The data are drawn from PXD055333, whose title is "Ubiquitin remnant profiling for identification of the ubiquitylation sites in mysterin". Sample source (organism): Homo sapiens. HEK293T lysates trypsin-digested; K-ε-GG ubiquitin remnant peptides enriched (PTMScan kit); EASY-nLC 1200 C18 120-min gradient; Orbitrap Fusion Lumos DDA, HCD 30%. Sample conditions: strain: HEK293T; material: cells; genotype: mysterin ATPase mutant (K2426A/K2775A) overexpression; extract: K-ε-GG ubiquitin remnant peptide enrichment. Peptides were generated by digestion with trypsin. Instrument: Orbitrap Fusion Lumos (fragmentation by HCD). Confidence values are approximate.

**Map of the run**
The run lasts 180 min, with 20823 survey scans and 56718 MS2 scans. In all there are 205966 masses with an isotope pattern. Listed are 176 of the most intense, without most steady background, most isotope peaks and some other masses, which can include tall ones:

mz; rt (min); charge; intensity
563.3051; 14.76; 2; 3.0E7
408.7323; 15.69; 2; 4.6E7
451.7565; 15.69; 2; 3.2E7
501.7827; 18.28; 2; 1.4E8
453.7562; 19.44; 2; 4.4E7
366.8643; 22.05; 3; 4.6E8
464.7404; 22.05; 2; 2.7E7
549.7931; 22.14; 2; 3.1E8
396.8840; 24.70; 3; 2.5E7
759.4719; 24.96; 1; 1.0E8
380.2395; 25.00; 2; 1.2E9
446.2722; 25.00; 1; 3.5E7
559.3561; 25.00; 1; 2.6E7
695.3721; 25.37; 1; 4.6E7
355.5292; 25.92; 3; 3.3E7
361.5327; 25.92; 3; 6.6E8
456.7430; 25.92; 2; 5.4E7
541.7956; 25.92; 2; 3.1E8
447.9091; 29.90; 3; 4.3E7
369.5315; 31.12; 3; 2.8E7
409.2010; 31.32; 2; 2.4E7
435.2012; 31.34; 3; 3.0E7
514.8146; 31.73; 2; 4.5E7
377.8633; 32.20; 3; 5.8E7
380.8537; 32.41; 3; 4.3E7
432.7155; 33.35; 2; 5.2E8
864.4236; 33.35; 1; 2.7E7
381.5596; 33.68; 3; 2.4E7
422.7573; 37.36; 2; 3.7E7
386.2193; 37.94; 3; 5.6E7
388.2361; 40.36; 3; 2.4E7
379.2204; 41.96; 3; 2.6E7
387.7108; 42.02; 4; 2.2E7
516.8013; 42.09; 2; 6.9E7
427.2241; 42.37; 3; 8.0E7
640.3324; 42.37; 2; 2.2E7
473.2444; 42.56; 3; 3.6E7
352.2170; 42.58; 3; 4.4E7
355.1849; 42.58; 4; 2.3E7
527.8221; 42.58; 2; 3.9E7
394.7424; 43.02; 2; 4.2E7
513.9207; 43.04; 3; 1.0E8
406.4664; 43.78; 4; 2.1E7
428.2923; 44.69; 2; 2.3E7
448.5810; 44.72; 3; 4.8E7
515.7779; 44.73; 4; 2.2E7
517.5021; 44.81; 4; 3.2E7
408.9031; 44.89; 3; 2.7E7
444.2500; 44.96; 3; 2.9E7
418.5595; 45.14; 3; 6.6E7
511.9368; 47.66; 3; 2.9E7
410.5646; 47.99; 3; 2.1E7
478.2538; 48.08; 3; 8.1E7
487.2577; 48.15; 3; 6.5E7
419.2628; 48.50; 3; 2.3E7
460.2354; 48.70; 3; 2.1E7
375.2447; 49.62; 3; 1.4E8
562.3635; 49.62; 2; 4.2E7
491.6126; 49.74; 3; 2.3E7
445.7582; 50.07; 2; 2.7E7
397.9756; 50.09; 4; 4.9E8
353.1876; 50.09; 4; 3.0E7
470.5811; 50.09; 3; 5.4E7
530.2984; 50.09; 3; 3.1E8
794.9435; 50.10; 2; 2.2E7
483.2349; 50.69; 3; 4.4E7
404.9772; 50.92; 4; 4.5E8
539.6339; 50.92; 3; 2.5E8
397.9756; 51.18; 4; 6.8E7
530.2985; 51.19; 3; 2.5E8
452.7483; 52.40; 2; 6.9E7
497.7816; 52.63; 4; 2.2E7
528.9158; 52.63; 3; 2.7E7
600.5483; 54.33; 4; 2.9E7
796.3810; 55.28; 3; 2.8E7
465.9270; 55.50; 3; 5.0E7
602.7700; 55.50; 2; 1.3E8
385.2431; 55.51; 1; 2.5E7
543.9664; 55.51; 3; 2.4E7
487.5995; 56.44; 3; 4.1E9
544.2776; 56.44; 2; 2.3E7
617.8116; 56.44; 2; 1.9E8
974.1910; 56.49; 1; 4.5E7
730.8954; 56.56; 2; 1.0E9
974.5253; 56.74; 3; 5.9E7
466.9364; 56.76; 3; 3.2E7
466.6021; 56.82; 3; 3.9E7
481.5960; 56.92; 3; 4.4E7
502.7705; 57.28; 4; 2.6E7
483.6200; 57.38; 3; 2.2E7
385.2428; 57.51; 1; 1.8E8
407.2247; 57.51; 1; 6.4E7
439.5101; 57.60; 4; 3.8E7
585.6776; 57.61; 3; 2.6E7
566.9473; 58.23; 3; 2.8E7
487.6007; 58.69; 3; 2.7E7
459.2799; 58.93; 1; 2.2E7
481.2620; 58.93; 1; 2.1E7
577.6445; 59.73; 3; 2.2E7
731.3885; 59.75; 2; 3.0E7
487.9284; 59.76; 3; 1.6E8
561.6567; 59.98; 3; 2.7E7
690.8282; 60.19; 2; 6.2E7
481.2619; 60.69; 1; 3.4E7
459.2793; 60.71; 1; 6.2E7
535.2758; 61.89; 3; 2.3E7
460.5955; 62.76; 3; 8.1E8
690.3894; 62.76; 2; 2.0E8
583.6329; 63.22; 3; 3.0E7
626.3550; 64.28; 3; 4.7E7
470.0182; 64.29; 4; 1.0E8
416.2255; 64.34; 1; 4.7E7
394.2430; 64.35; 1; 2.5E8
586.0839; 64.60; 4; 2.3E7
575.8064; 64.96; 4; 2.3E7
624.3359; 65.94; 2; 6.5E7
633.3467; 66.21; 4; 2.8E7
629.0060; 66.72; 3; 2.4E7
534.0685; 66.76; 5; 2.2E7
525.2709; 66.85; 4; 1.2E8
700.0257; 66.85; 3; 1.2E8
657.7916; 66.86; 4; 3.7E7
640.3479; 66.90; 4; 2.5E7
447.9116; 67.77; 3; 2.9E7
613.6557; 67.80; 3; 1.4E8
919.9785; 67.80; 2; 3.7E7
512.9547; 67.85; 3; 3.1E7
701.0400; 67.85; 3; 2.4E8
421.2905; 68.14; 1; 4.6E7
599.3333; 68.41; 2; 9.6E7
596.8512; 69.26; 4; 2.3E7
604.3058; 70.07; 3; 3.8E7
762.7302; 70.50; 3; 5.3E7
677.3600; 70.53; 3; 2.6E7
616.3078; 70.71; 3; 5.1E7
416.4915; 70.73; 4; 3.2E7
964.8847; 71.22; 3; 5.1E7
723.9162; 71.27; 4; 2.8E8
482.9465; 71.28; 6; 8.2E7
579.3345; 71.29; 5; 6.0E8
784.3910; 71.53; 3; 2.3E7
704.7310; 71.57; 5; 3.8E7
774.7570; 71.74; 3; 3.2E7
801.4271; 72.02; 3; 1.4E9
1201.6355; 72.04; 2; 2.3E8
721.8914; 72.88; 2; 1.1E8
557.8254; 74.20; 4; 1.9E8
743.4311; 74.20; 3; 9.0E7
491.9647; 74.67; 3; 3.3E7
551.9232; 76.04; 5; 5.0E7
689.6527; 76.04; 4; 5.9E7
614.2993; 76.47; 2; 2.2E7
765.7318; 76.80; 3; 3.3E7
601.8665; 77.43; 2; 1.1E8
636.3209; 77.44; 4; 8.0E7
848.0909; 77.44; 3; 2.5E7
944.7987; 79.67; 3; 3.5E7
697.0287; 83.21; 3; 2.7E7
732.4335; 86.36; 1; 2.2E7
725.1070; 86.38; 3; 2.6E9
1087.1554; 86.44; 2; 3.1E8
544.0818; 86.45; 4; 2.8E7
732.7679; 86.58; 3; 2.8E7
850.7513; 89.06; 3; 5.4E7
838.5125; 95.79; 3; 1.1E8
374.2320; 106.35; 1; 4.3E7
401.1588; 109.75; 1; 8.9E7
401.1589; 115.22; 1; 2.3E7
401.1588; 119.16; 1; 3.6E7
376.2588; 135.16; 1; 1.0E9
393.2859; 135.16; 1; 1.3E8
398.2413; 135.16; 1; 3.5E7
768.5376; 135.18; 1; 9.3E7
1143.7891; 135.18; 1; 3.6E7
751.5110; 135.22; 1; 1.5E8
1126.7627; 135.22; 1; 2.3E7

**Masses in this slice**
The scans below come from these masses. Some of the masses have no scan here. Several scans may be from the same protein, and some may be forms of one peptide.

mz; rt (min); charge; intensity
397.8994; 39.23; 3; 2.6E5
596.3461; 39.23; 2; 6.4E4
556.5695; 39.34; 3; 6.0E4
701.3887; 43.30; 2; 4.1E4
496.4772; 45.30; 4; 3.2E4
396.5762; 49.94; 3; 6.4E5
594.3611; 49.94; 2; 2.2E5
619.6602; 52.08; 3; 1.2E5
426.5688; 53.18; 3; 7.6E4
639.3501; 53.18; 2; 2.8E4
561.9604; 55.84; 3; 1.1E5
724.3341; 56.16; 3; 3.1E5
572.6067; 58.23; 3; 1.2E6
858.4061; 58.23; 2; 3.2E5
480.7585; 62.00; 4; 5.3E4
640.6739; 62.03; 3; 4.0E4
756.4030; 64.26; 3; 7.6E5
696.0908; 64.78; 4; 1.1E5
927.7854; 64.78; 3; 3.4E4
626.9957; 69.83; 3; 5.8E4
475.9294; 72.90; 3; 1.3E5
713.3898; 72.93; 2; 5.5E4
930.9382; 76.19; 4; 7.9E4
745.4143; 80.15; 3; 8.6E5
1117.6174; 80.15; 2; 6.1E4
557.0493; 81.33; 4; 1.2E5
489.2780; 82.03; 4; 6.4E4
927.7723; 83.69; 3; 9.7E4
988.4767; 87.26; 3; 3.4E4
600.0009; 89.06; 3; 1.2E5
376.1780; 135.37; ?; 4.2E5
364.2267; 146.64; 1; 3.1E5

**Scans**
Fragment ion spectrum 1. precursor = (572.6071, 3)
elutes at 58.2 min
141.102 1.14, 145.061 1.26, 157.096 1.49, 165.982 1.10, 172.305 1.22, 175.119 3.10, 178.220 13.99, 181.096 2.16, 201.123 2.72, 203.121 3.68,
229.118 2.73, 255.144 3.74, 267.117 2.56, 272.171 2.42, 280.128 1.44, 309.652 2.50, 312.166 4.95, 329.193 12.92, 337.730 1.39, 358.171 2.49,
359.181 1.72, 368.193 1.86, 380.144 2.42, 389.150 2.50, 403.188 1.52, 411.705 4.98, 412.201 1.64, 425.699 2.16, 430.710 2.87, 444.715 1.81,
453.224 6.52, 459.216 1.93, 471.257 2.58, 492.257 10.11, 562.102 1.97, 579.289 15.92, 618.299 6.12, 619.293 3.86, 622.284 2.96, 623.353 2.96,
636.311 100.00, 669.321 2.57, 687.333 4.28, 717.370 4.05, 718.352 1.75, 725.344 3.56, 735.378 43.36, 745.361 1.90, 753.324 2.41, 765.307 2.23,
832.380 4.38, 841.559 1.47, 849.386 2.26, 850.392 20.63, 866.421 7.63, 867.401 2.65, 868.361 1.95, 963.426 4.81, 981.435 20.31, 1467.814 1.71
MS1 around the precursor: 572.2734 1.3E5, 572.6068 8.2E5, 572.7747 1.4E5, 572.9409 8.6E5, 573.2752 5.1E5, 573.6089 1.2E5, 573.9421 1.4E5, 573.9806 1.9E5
Ions assigned:
175.12 → y1 +R
272.17 → y2 +P
329.19 → y3 +G
492.26 → y4 +Y
579.29 → y5 +S
636.31 → y6 +G
735.38 → y7 +V
368.19 → y7²⁺
866.42 → y8 +M
229.12 → b2 +ID
471.26 → b3 +K[+114.0429]
687.33 → b5 +TD
850.39 → b6 +Y
425.70 → b6²⁺
981.44 → b7 +M
255.14 → y2-NH3
312.17 → y3-NH3
618.30 → y6-H2O
309.65 → y6-H2O²⁺
717.37 → y7-H2O
718.35 → y7-NH3
849.39 → y8-NH3
669.32 → b5-H2O
832.38 → b6-H2O
963.43 → b7-H2O
201.12 → a2
145.06 → internal GS
157.10 → internal VG
358.17 → internal DK[+114.0429]
380.14 → internal TDY
459.22 → internal DK[+114.0429]T
622.28 → internal K[+114.0429]TDY
Putative IDs:
1. IDK[+114.0429]TDYMVGSYGPR, 99%
From: Rho GDP-dissociation inhibitor 1 (ARHGDIA, P52565)

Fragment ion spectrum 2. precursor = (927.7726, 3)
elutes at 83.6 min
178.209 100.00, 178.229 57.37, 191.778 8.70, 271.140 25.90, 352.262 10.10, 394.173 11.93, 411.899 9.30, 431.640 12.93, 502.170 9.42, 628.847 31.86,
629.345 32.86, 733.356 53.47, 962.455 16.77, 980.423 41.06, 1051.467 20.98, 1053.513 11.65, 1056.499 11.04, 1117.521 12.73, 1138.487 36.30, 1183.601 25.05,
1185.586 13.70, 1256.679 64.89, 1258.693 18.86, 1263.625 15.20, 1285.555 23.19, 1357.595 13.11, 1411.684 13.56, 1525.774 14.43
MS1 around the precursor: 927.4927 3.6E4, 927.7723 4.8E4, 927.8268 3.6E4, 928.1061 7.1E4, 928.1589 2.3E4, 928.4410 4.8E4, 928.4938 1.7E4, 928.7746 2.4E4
Ions assigned:
394.17 → y3 +C[+57.0215]SK
733.36 → y6 +PEL
980.42 → y8 +SC[+57.0215]
1138.49 → y10 +SA
1285.56 → y11 +F
271.14 → b3 +AAQ
Putative IDs:
1. AAQVFFLK[+114.0429]GGYEAFSASC[+57.0215]PELC[+57.0215]SK, 90%
From: Dual specificity protein phosphatase 1 (DUSP1, P28562)

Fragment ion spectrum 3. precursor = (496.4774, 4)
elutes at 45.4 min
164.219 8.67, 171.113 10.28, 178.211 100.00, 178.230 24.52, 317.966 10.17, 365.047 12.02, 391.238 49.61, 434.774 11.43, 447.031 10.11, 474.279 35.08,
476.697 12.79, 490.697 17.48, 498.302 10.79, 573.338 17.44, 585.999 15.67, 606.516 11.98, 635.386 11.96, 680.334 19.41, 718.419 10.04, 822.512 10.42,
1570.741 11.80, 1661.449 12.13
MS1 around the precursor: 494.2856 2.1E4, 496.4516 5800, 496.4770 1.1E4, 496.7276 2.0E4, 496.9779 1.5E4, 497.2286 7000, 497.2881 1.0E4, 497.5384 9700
Ions assigned:
474.28 → y3 +GK[+114.0429]R
573.34 → y4 +V
490.70 → b7²⁺
Putative IDs:
1. FDHHC[+57.0215]PWVGNC[+57.0215]VGK[+114.0429]R, 60%
2. something unlisted, 40%
From: Palmitoyltransferase ZDHHC9 (ZDHHC9, Q9Y397) (or a close relative), if the peptide is right

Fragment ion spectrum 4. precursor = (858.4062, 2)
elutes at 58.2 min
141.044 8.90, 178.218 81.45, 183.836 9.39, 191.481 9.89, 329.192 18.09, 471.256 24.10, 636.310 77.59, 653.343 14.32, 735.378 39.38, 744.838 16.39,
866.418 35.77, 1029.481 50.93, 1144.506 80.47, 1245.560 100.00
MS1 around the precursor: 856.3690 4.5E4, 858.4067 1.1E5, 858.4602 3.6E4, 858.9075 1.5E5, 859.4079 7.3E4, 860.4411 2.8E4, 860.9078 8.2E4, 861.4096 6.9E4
The same neutral mass as scan 1, in a different charge state and at about the same time. Recurring here: scan 1's b3, y3, y6, y7 and y8.
Ions assigned:
329.19 → y3 +GPR
636.31 → y6 +GSY
735.38 → y7 +V
866.42 → y8 +M
1029.48 → y9 +Y
1144.51 → y10 +D
1245.56 → y11 +T
471.26 → b3 +IDK[+114.0429]
Putative IDs:
1. IDK[+114.0429]TDYMVGSYGPR, 99%
From: Rho GDP-dissociation inhibitor 1 (ARHGDIA, P52565)

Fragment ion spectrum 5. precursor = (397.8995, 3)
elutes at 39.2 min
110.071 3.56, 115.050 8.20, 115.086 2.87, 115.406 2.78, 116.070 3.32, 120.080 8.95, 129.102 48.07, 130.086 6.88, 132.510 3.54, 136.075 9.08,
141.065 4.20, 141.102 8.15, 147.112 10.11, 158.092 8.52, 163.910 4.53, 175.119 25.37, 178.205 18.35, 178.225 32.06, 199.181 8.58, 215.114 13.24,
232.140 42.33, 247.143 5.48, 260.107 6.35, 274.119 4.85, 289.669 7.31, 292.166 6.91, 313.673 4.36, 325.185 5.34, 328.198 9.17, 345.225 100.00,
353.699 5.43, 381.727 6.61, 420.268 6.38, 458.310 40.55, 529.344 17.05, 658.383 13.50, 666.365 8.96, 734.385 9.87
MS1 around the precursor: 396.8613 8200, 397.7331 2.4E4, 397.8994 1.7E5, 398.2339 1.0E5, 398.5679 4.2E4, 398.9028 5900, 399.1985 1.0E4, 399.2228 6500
Ions assigned:
175.12 → y1 +R
232.14 → y2 +G
345.23 → y3 +L
458.31 → y4 +L
529.34 → y5 +A
658.38 → y6 +E
292.17 → b2 +KY
734.39 → b5 +K[+114.0429]EA
158.09 → y1-NH3
215.11 → y2-NH3
328.20 → y3-NH3
136.08 → imm. Y
Putative IDs:
1. KYK[+114.0429]EALLGR, 99%
From: Rho GDP-dissociation inhibitor 1 (ARHGDIA, P52565)

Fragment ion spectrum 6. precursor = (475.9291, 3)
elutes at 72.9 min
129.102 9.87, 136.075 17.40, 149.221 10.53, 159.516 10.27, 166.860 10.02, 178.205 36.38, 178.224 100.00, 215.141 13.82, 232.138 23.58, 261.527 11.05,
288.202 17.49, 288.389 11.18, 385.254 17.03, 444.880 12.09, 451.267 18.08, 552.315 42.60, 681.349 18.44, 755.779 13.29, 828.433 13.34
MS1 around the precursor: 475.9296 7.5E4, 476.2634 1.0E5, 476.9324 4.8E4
Ions assigned:
288.20 → y2 +LR
451.27 → y3 +Y
552.32 → y4 +T
681.35 → y5 +E
828.43 → y6 +F
136.08 → imm. Y
Putative IDs:
1. IK[+114.0429]LEFETYLR, 99%
From: DNA repair protein complementing XP-C cells (XPC, Q01831)

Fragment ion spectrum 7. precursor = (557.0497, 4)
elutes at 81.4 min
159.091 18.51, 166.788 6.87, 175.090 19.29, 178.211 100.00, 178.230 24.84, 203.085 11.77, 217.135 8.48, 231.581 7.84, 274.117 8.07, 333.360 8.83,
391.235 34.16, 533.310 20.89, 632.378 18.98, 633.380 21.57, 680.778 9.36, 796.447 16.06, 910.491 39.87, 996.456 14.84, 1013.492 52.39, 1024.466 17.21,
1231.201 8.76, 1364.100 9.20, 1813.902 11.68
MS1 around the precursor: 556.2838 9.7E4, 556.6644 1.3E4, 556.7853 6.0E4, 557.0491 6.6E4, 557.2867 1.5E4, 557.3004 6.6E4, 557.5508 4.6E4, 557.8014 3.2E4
Ions assigned: no assignments
Putative IDs: unidentified

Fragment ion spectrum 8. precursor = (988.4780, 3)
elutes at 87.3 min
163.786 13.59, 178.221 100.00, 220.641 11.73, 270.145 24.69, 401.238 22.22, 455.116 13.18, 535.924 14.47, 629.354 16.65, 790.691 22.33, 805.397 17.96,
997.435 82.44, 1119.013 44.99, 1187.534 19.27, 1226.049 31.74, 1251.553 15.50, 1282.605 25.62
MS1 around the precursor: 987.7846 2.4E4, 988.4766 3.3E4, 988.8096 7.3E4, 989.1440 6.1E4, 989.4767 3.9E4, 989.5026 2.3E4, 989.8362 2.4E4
Ions assigned:
805.40 → y6
997.44 → y16²⁺
401.24 → b4
629.35 → b6 +LD
270.15 → b3-H2O
Putative IDs:
1. SSILLDVK[+114.0429]PWDDETDMAKLEEC[+57.0215]VR, 60%
2. something unlisted, 40%
From: Elongation factor 1-beta (EEF1B2, P24534), if the peptide is right

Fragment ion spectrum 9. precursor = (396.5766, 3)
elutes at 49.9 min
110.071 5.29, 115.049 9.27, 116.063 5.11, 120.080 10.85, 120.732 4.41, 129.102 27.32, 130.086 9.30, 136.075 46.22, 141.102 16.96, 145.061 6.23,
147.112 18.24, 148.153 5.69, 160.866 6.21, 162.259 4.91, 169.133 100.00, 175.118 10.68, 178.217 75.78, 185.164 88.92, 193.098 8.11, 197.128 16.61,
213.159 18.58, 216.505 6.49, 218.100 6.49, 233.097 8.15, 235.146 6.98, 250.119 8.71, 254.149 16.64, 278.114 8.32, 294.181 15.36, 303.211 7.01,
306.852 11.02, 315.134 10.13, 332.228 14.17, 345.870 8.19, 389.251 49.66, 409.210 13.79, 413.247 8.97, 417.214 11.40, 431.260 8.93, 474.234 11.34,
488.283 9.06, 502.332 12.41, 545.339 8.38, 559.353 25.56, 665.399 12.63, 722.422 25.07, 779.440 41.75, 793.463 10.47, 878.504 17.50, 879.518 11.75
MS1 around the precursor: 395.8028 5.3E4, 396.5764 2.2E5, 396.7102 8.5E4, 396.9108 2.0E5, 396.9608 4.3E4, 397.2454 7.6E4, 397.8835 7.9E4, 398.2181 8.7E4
Ions assigned:
147.11 → y1 +K
389.25 → y2 +K[+114.0429]
502.33 → y3 +I
559.35 → y4 +G
722.42 → y5 +Y
779.44 → y6 +G
878.50 → y7 +V
488.28 → y8²⁺ +P
213.16 → b2 +LV
129.10 → y1-H2O
130.09 → y1-NH3
185.16 → a2
169.13 → internal VP-CO
197.13 → internal VP
254.15 → internal PVG
278.11 → internal GYG
413.25 → internal GIK[+114.0429]
417.21 → internal PVGY
474.23 → internal PVGYG
136.08 → imm. Y
Putative IDs:
1. LVPVGYGIK[+114.0429]K, 99%
From: Elongation factor 1-beta (EEF1B2, P24534)

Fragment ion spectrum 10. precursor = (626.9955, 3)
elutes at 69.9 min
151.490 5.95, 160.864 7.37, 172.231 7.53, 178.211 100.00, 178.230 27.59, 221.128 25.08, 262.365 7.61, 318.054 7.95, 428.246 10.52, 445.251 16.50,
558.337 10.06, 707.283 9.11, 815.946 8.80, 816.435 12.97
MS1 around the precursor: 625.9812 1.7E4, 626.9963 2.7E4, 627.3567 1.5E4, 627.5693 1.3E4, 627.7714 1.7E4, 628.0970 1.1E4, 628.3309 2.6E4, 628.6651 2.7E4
Ions assigned:
445.25 → y4
558.34 → y5 +I
815.95 → y14²⁺
221.13 → a2
Putative IDs:
1. TFGPVYEGK[+114.0429]DLIAQAR, 60%
2. something unlisted, 40%
From: ATP-dependent RNA helicase DDX50 (DDX50, Q9BQ39), if the peptide is right

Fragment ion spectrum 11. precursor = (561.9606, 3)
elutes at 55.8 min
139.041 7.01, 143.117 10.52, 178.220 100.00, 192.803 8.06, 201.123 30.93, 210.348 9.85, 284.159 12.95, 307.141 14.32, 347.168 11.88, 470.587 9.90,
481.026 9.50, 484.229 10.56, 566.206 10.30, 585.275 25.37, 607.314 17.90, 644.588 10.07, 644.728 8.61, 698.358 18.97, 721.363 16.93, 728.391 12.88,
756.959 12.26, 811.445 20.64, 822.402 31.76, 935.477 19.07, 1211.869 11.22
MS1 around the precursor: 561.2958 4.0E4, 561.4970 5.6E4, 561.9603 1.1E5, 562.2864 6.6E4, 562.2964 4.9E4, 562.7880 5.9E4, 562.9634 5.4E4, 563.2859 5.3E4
Ions assigned:
347.17 → y3 +DGR
484.23 → y4 +H
585.28 → y5 +T
698.36 → y6 +L
811.45 → y7 +L
607.31 → y11²⁺
201.12 → a2
Putative IDs:
1. DIK[+114.0429]SDSILLTHDGR, 99%
From: Serine/threonine-protein kinase PAK 4 (PAK4, O96013)

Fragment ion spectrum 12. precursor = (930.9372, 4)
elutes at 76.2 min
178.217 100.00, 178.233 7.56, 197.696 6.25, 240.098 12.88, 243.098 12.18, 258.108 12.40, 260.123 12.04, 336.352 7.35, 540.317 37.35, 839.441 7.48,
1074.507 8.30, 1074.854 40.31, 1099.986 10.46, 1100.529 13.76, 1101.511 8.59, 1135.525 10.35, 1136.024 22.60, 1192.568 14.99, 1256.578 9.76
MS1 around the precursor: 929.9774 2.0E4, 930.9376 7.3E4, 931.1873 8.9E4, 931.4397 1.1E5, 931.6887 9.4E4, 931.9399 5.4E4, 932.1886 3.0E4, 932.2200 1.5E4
Ions assigned:
540.32 → y5
1135.53 → y19²⁺
1074.51 → y28³⁺
243.10 → b2 +[+42.0106]-AE
1136.02 → y19²⁺+i
Putative IDs:
1. [+42.0106]-AEQEPTAEQLAQIAAENEEDEHSVNYK[+114.0429]PPAQK, 60%
2. something unlisted, 40%
From: Rho GDP-dissociation inhibitor 1 (ARHGDIA, P52565), if the peptide is right

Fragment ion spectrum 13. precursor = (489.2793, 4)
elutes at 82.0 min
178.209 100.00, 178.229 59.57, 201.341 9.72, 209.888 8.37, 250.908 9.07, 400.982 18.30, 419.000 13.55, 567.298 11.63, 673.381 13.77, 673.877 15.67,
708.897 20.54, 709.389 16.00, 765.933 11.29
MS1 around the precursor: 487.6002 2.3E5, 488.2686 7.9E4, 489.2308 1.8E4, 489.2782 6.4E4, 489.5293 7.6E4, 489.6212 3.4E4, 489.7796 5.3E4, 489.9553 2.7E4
Ions assigned:
673.38 → y5
567.30 → y8²⁺ +SK[+114.0429]M
708.90 → y11²⁺ +AVL
Putative IDs:
1. VDLPLAVLSK[+114.0429]MDINRR, 60%
2. something unlisted, 40%
From: dCTP pyrophosphatase 1 (DCTPP1, Q9H773), if the peptide is right

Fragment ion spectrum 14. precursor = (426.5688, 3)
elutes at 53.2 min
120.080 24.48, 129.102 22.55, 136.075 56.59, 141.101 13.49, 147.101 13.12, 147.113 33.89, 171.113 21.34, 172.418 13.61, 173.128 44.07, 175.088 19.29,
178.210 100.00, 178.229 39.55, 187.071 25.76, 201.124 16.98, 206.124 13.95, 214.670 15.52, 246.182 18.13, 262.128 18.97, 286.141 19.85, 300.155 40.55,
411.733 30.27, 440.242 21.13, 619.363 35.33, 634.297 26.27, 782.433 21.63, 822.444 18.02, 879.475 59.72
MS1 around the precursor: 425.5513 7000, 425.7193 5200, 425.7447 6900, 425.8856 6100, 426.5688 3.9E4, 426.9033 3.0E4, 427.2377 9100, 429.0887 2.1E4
Ions assigned:
147.11 → y1 +K
246.18 → y2 +V
619.36 → y4 +K[+114.0429]M
782.43 → y5 +Y
879.48 → y6 +P
440.24 → y6²⁺
171.11 → b2 +LG
300.16 → b3 +E
129.10 → y1-H2O
286.14 → internal GEV
136.08 → imm. Y
Putative IDs:
1. LGEVPYK[+114.0429]MVK, 99%
From: DNA repair protein complementing XP-C cells (XPC, Q01831)

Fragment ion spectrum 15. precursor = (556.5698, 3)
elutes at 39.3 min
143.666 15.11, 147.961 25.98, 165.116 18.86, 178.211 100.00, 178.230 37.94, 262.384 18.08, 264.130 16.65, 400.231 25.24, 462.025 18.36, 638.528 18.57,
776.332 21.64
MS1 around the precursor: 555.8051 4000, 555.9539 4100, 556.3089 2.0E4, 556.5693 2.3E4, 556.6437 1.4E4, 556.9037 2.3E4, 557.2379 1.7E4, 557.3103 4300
Ions assigned:
400.23 → y3 +PQR
776.33 → y6 +DC[+57.0215]T
Putative IDs:
1. SC[+57.0215]C[+57.0215]K[+114.0429]LEDC[+57.0215]TPQR, 60%
2. something unlisted, 40%
From: Tetraspanin-6 (TSPAN6, O43657), if the peptide is right

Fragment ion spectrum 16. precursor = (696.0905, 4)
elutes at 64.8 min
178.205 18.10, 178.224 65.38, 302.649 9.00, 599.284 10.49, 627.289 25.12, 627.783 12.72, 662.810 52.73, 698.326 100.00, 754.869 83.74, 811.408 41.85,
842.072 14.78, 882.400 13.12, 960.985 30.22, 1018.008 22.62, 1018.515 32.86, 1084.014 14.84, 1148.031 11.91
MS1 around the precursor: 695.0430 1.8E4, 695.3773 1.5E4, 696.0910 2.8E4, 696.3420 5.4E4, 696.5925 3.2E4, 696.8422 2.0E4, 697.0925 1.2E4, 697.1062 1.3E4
Ions assigned:
627.29 → y10²⁺
662.81 → y11²⁺ +A
698.33 → y12²⁺ +A
754.87 → y13²⁺ +I
811.41 → y14²⁺ +L
960.99 → y16²⁺ +GK[+114.0429]
1018.01 → y17²⁺ +N
842.07 → y22³⁺
1018.52 → y17²⁺+i
Putative IDs:
1. SGLGTAEMNGK[+114.0429]LIAAGGYNREEC[+57.0215]LR, 90%
From: Influenza virus NS1A-binding protein (IVNS1ABP, Q9Y6Y0)

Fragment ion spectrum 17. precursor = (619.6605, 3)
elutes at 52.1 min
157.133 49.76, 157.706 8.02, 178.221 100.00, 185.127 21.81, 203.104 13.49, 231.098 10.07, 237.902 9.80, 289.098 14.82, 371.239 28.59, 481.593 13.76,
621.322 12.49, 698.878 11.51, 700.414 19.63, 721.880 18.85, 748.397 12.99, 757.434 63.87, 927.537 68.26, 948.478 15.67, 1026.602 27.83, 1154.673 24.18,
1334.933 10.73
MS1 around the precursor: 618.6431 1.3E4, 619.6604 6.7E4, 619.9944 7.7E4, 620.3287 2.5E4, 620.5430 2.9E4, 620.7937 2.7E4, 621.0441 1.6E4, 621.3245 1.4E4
Ions assigned:
371.24 → y3 +PVR
700.41 → y5 +SK[+114.0429]
757.43 → y6 +G
927.54 → y8 +GL
1026.60 → y9 +V
1154.67 → y11 +GA
721.88 → y13²⁺ +C[+57.0215]Q
185.13 → b2 +AL
157.13 → a2
203.10 → internal TE-CO
231.10 → internal TE
289.10 → internal C[+57.0215]Q
Putative IDs:
1. ALTEC[+57.0215]QGAVGLGSK[+114.0429]PVR, 99%
From: tRNA selenocysteine 1-associated protein 1 (TRNAU1AP, Q9NX07)

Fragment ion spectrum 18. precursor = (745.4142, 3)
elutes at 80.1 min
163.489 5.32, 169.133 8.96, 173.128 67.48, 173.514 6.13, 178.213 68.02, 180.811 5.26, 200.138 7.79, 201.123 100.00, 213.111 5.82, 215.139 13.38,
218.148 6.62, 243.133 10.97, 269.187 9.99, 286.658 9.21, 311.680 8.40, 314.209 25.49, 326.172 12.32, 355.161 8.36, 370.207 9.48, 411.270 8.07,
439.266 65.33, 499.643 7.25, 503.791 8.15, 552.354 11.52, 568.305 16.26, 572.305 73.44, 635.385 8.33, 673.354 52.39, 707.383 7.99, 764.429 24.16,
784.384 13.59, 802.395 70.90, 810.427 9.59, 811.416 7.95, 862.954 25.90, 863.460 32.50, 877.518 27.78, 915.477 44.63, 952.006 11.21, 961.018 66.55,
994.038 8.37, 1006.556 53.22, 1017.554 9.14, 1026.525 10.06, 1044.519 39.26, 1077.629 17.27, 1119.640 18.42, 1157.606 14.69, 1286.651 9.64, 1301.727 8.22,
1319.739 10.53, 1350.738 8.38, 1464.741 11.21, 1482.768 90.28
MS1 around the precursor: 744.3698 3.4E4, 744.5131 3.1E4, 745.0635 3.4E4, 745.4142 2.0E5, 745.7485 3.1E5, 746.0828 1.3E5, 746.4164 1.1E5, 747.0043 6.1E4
Ions assigned:
218.15 → y2 +AK
572.31 → y5 +PEQ
286.66 → y5²⁺
673.35 → y6 +T
802.40 → y7 +E
915.48 → y8 +I
1044.52 → y9 +E
1157.61 → y10 +I
1286.65 → y11 +E
1482.77 → y13 +PV
862.95 → y14²⁺ +K[+114.0429]
961.02 → y16²⁺ +PV
1017.55 → y17²⁺ +L
201.12 → b2 +SL
314.21 → b3 +L
1077.63 → b9
1319.74 → b11 +IE
200.14 → y2-H2O
784.38 → y7-H2O
1026.53 → y9-H2O
1464.74 → y13-H2O
952.01 → y16-H2O²⁺
1301.73 → b11-H2O
173.13 → a2
215.14 → internal EI-CO
243.13 → internal EI
326.17 → internal PVE
355.16 → internal PEQ
439.27 → internal PVK[+114.0429]
552.35 → internal LPVK[+114.0429]
568.31 → internal K[+114.0429]PVE
635.39 → internal PVK[+114.0429]PV
764.43 → internal PVK[+114.0429]PVE
863.46 → y14²⁺+i
Putative IDs:
1. SLLPVK[+114.0429]PVEIEIETPEQAK, 99%
From: DNA repair protein complementing XP-C cells (XPC, Q01831)

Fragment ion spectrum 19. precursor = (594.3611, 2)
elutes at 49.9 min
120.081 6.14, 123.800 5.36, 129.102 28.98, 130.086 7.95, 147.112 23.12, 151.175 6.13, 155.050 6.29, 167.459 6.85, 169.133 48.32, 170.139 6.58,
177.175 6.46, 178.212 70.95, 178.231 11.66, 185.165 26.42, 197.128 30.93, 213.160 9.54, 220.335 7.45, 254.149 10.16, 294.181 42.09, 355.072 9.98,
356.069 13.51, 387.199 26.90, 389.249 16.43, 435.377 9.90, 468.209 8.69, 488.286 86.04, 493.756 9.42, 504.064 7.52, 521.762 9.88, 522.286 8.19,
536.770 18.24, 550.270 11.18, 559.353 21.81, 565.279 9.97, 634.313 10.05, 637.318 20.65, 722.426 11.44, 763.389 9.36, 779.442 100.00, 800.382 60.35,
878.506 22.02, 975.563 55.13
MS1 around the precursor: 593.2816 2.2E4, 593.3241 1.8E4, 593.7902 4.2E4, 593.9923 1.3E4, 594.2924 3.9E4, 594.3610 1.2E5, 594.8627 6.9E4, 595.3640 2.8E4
The same neutral mass as scan 9, in a different charge state and at about the same time. Shared peaks include scan 9's b2, y1, y2, y4, y5, y6, y7 and y8²⁺.
Ions assigned:
147.11 → y1 +K
389.25 → y2 +K[+114.0429]
559.35 → y4 +GI
722.43 → y5 +Y
779.44 → y6 +G
878.51 → y7 +V
975.56 → y8 +P
488.29 → y8²⁺
213.16 → b2 +LV
129.10 → y1-H2O
130.09 → y1-NH3
185.17 → a2
169.13 → internal VP-CO
197.13 → internal VP
254.15 → internal PVG
Putative IDs:
1. LVPVGYGIK[+114.0429]K, 99%
From: Elongation factor 1-beta (EEF1B2, P24534)

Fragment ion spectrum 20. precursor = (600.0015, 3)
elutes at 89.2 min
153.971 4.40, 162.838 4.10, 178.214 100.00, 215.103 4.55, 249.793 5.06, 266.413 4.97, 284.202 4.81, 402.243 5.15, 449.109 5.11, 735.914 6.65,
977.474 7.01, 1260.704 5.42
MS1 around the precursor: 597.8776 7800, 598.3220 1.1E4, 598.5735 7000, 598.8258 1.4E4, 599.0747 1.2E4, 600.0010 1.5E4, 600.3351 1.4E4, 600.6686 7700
Ions assigned:
402.24 → y3 +INR
977.47 → y7
735.91 → y12²⁺
215.10 → b2 +VD
Putative IDs:
1. VDLPLAVLSK[+114.0429]MDINR, 90%
From: dCTP pyrophosphatase 1 (DCTPP1, Q9H773)

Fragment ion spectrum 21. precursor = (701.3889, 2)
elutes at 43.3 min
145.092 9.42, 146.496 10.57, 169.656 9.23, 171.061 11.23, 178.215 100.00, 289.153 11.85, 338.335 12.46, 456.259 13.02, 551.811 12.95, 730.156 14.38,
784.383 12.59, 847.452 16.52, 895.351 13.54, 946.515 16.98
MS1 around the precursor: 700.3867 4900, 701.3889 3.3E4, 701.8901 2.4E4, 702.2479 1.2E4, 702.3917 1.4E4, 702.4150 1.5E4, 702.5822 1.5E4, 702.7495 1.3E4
Ions assigned:
847.45 → y8
946.52 → y9 +V
456.26 → b4
Putative IDs:
1. GGK[+114.0429]VVLDQTGVSK, 60%
2. something unlisted, 40%
From: tRNA selenocysteine 1-associated protein 1 (TRNAU1AP, Q9NX07), if the peptide is right

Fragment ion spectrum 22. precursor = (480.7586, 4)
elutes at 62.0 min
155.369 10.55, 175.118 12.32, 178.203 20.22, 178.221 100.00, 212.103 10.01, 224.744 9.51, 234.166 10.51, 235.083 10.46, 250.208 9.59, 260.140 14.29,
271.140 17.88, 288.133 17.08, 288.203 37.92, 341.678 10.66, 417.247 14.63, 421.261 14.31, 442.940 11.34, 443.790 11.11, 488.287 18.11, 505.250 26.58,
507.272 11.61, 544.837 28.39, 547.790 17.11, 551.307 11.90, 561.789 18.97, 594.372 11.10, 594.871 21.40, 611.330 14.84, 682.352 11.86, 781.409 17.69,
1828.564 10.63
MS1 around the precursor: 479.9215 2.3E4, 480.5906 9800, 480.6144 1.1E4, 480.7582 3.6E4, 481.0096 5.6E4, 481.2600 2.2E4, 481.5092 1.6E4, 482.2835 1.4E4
Ions assigned:
175.12 → y1 +R
288.20 → y2 +L
417.25 → y3 +E
488.29 → y4 +A
505.25 → b9²⁺
561.79 → b10²⁺ +I
611.33 → b11²⁺ +V
682.35 → y6-NH3
341.68 → y6-NH3²⁺
781.41 → y7-NH3
Putative IDs:
1. AK[+114.0429]GAMGLEHIVPNAELR, 90%
From: Dual specificity protein phosphatase 1 (DUSP1, P28562)

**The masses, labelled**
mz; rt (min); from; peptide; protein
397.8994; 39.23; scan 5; KYK[+114.0429]EALLGR; ARHGDIA
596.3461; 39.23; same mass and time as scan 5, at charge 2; KYK[+114.0429]EALLGR; ARHGDIA
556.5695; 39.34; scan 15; SC[+57.0215]C[+57.0215]K[+114.0429]LEDC[+57.0215]TPQR (uncertain); TSPAN6, if the peptide is right
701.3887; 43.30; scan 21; GGK[+114.0429]VVLDQTGVSK (uncertain); TRNAU1AP, if the peptide is right
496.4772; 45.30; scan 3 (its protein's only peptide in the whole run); FDHHC[+57.0215]PWVGNC[+57.0215]VGK[+114.0429]R (uncertain); ZDHHC9 (or a close relative), if the peptide is right (rests on one peptide)
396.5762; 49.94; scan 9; LVPVGYGIK[+114.0429]K; EEF1B2
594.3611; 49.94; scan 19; LVPVGYGIK[+114.0429]K; EEF1B2
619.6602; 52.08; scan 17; ALTEC[+57.0215]QGAVGLGSK[+114.0429]PVR; TRNAU1AP
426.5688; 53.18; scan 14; LGEVPYK[+114.0429]MVK; XPC
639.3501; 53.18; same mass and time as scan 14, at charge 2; LGEVPYK[+114.0429]MVK; XPC
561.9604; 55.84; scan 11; DIK[+114.0429]SDSILLTHDGR; PAK4
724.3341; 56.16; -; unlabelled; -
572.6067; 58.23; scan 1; IDK[+114.0429]TDYMVGSYGPR; ARHGDIA
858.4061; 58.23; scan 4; IDK[+114.0429]TDYMVGSYGPR; ARHGDIA
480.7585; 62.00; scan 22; AK[+114.0429]GAMGLEHIVPNAELR; DUSP1
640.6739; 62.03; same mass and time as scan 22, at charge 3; AK[+114.0429]GAMGLEHIVPNAELR; DUSP1
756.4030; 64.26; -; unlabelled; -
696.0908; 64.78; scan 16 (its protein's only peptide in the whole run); SGLGTAEMNGK[+114.0429]LIAAGGYNREEC[+57.0215]LR; IVNS1ABP (rests on one peptide)
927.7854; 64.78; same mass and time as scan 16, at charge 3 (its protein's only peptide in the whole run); SGLGTAEMNGK[+114.0429]LIAAGGYNREEC[+57.0215]LR; IVNS1ABP (rests on one peptide)
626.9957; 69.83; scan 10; TFGPVYEGK[+114.0429]DLIAQAR (uncertain); DDX50, if the peptide is right
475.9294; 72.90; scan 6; IK[+114.0429]LEFETYLR; XPC
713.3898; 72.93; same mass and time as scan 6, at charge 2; IK[+114.0429]LEFETYLR; XPC
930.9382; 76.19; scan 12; [+42.0106]-AEQEPTAEQLAQIAAENEEDEHSVNYK[+114.0429]PPAQK (uncertain); ARHGDIA, if the peptide is right
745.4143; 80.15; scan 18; SLLPVK[+114.0429]PVEIEIETPEQAK; XPC
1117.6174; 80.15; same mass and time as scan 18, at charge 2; SLLPVK[+114.0429]PVEIEIETPEQAK; XPC
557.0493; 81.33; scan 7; unlabelled; -
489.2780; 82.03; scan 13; VDLPLAVLSK[+114.0429]MDINRR (uncertain); DCTPP1, if the peptide is right
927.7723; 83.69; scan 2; AAQVFFLK[+114.0429]GGYEAFSASC[+57.0215]PELC[+57.0215]SK; DUSP1
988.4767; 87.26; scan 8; SSILLDVK[+114.0429]PWDDETDMAKLEEC[+57.0215]VR (uncertain); EEF1B2, if the peptide is right
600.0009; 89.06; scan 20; VDLPLAVLSK[+114.0429]MDINR; DCTPP1
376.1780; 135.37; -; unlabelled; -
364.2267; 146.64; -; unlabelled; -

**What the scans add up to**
- Scans 1, 4 and 5: 2 peptides of Rho GDP-dissociation inhibitor 1 (ARHGDIA, P52565). These scans cover residues 50-58 and 139-152 of its 204 residues. Scan 12 may belong here too.
- Scans 2 and 22: 2 peptides of Dual specificity protein phosphatase 1 (DUSP1, P28562). These scans cover residues 56-72 and 115-138 of its 367 residues.
- Scans 6, 14 and 18: 3 peptides of DNA repair protein complementing XP-C cells (XPC, Q01831). These scans cover residues 156-174, 182-191 and 699-708 of its 940 residues.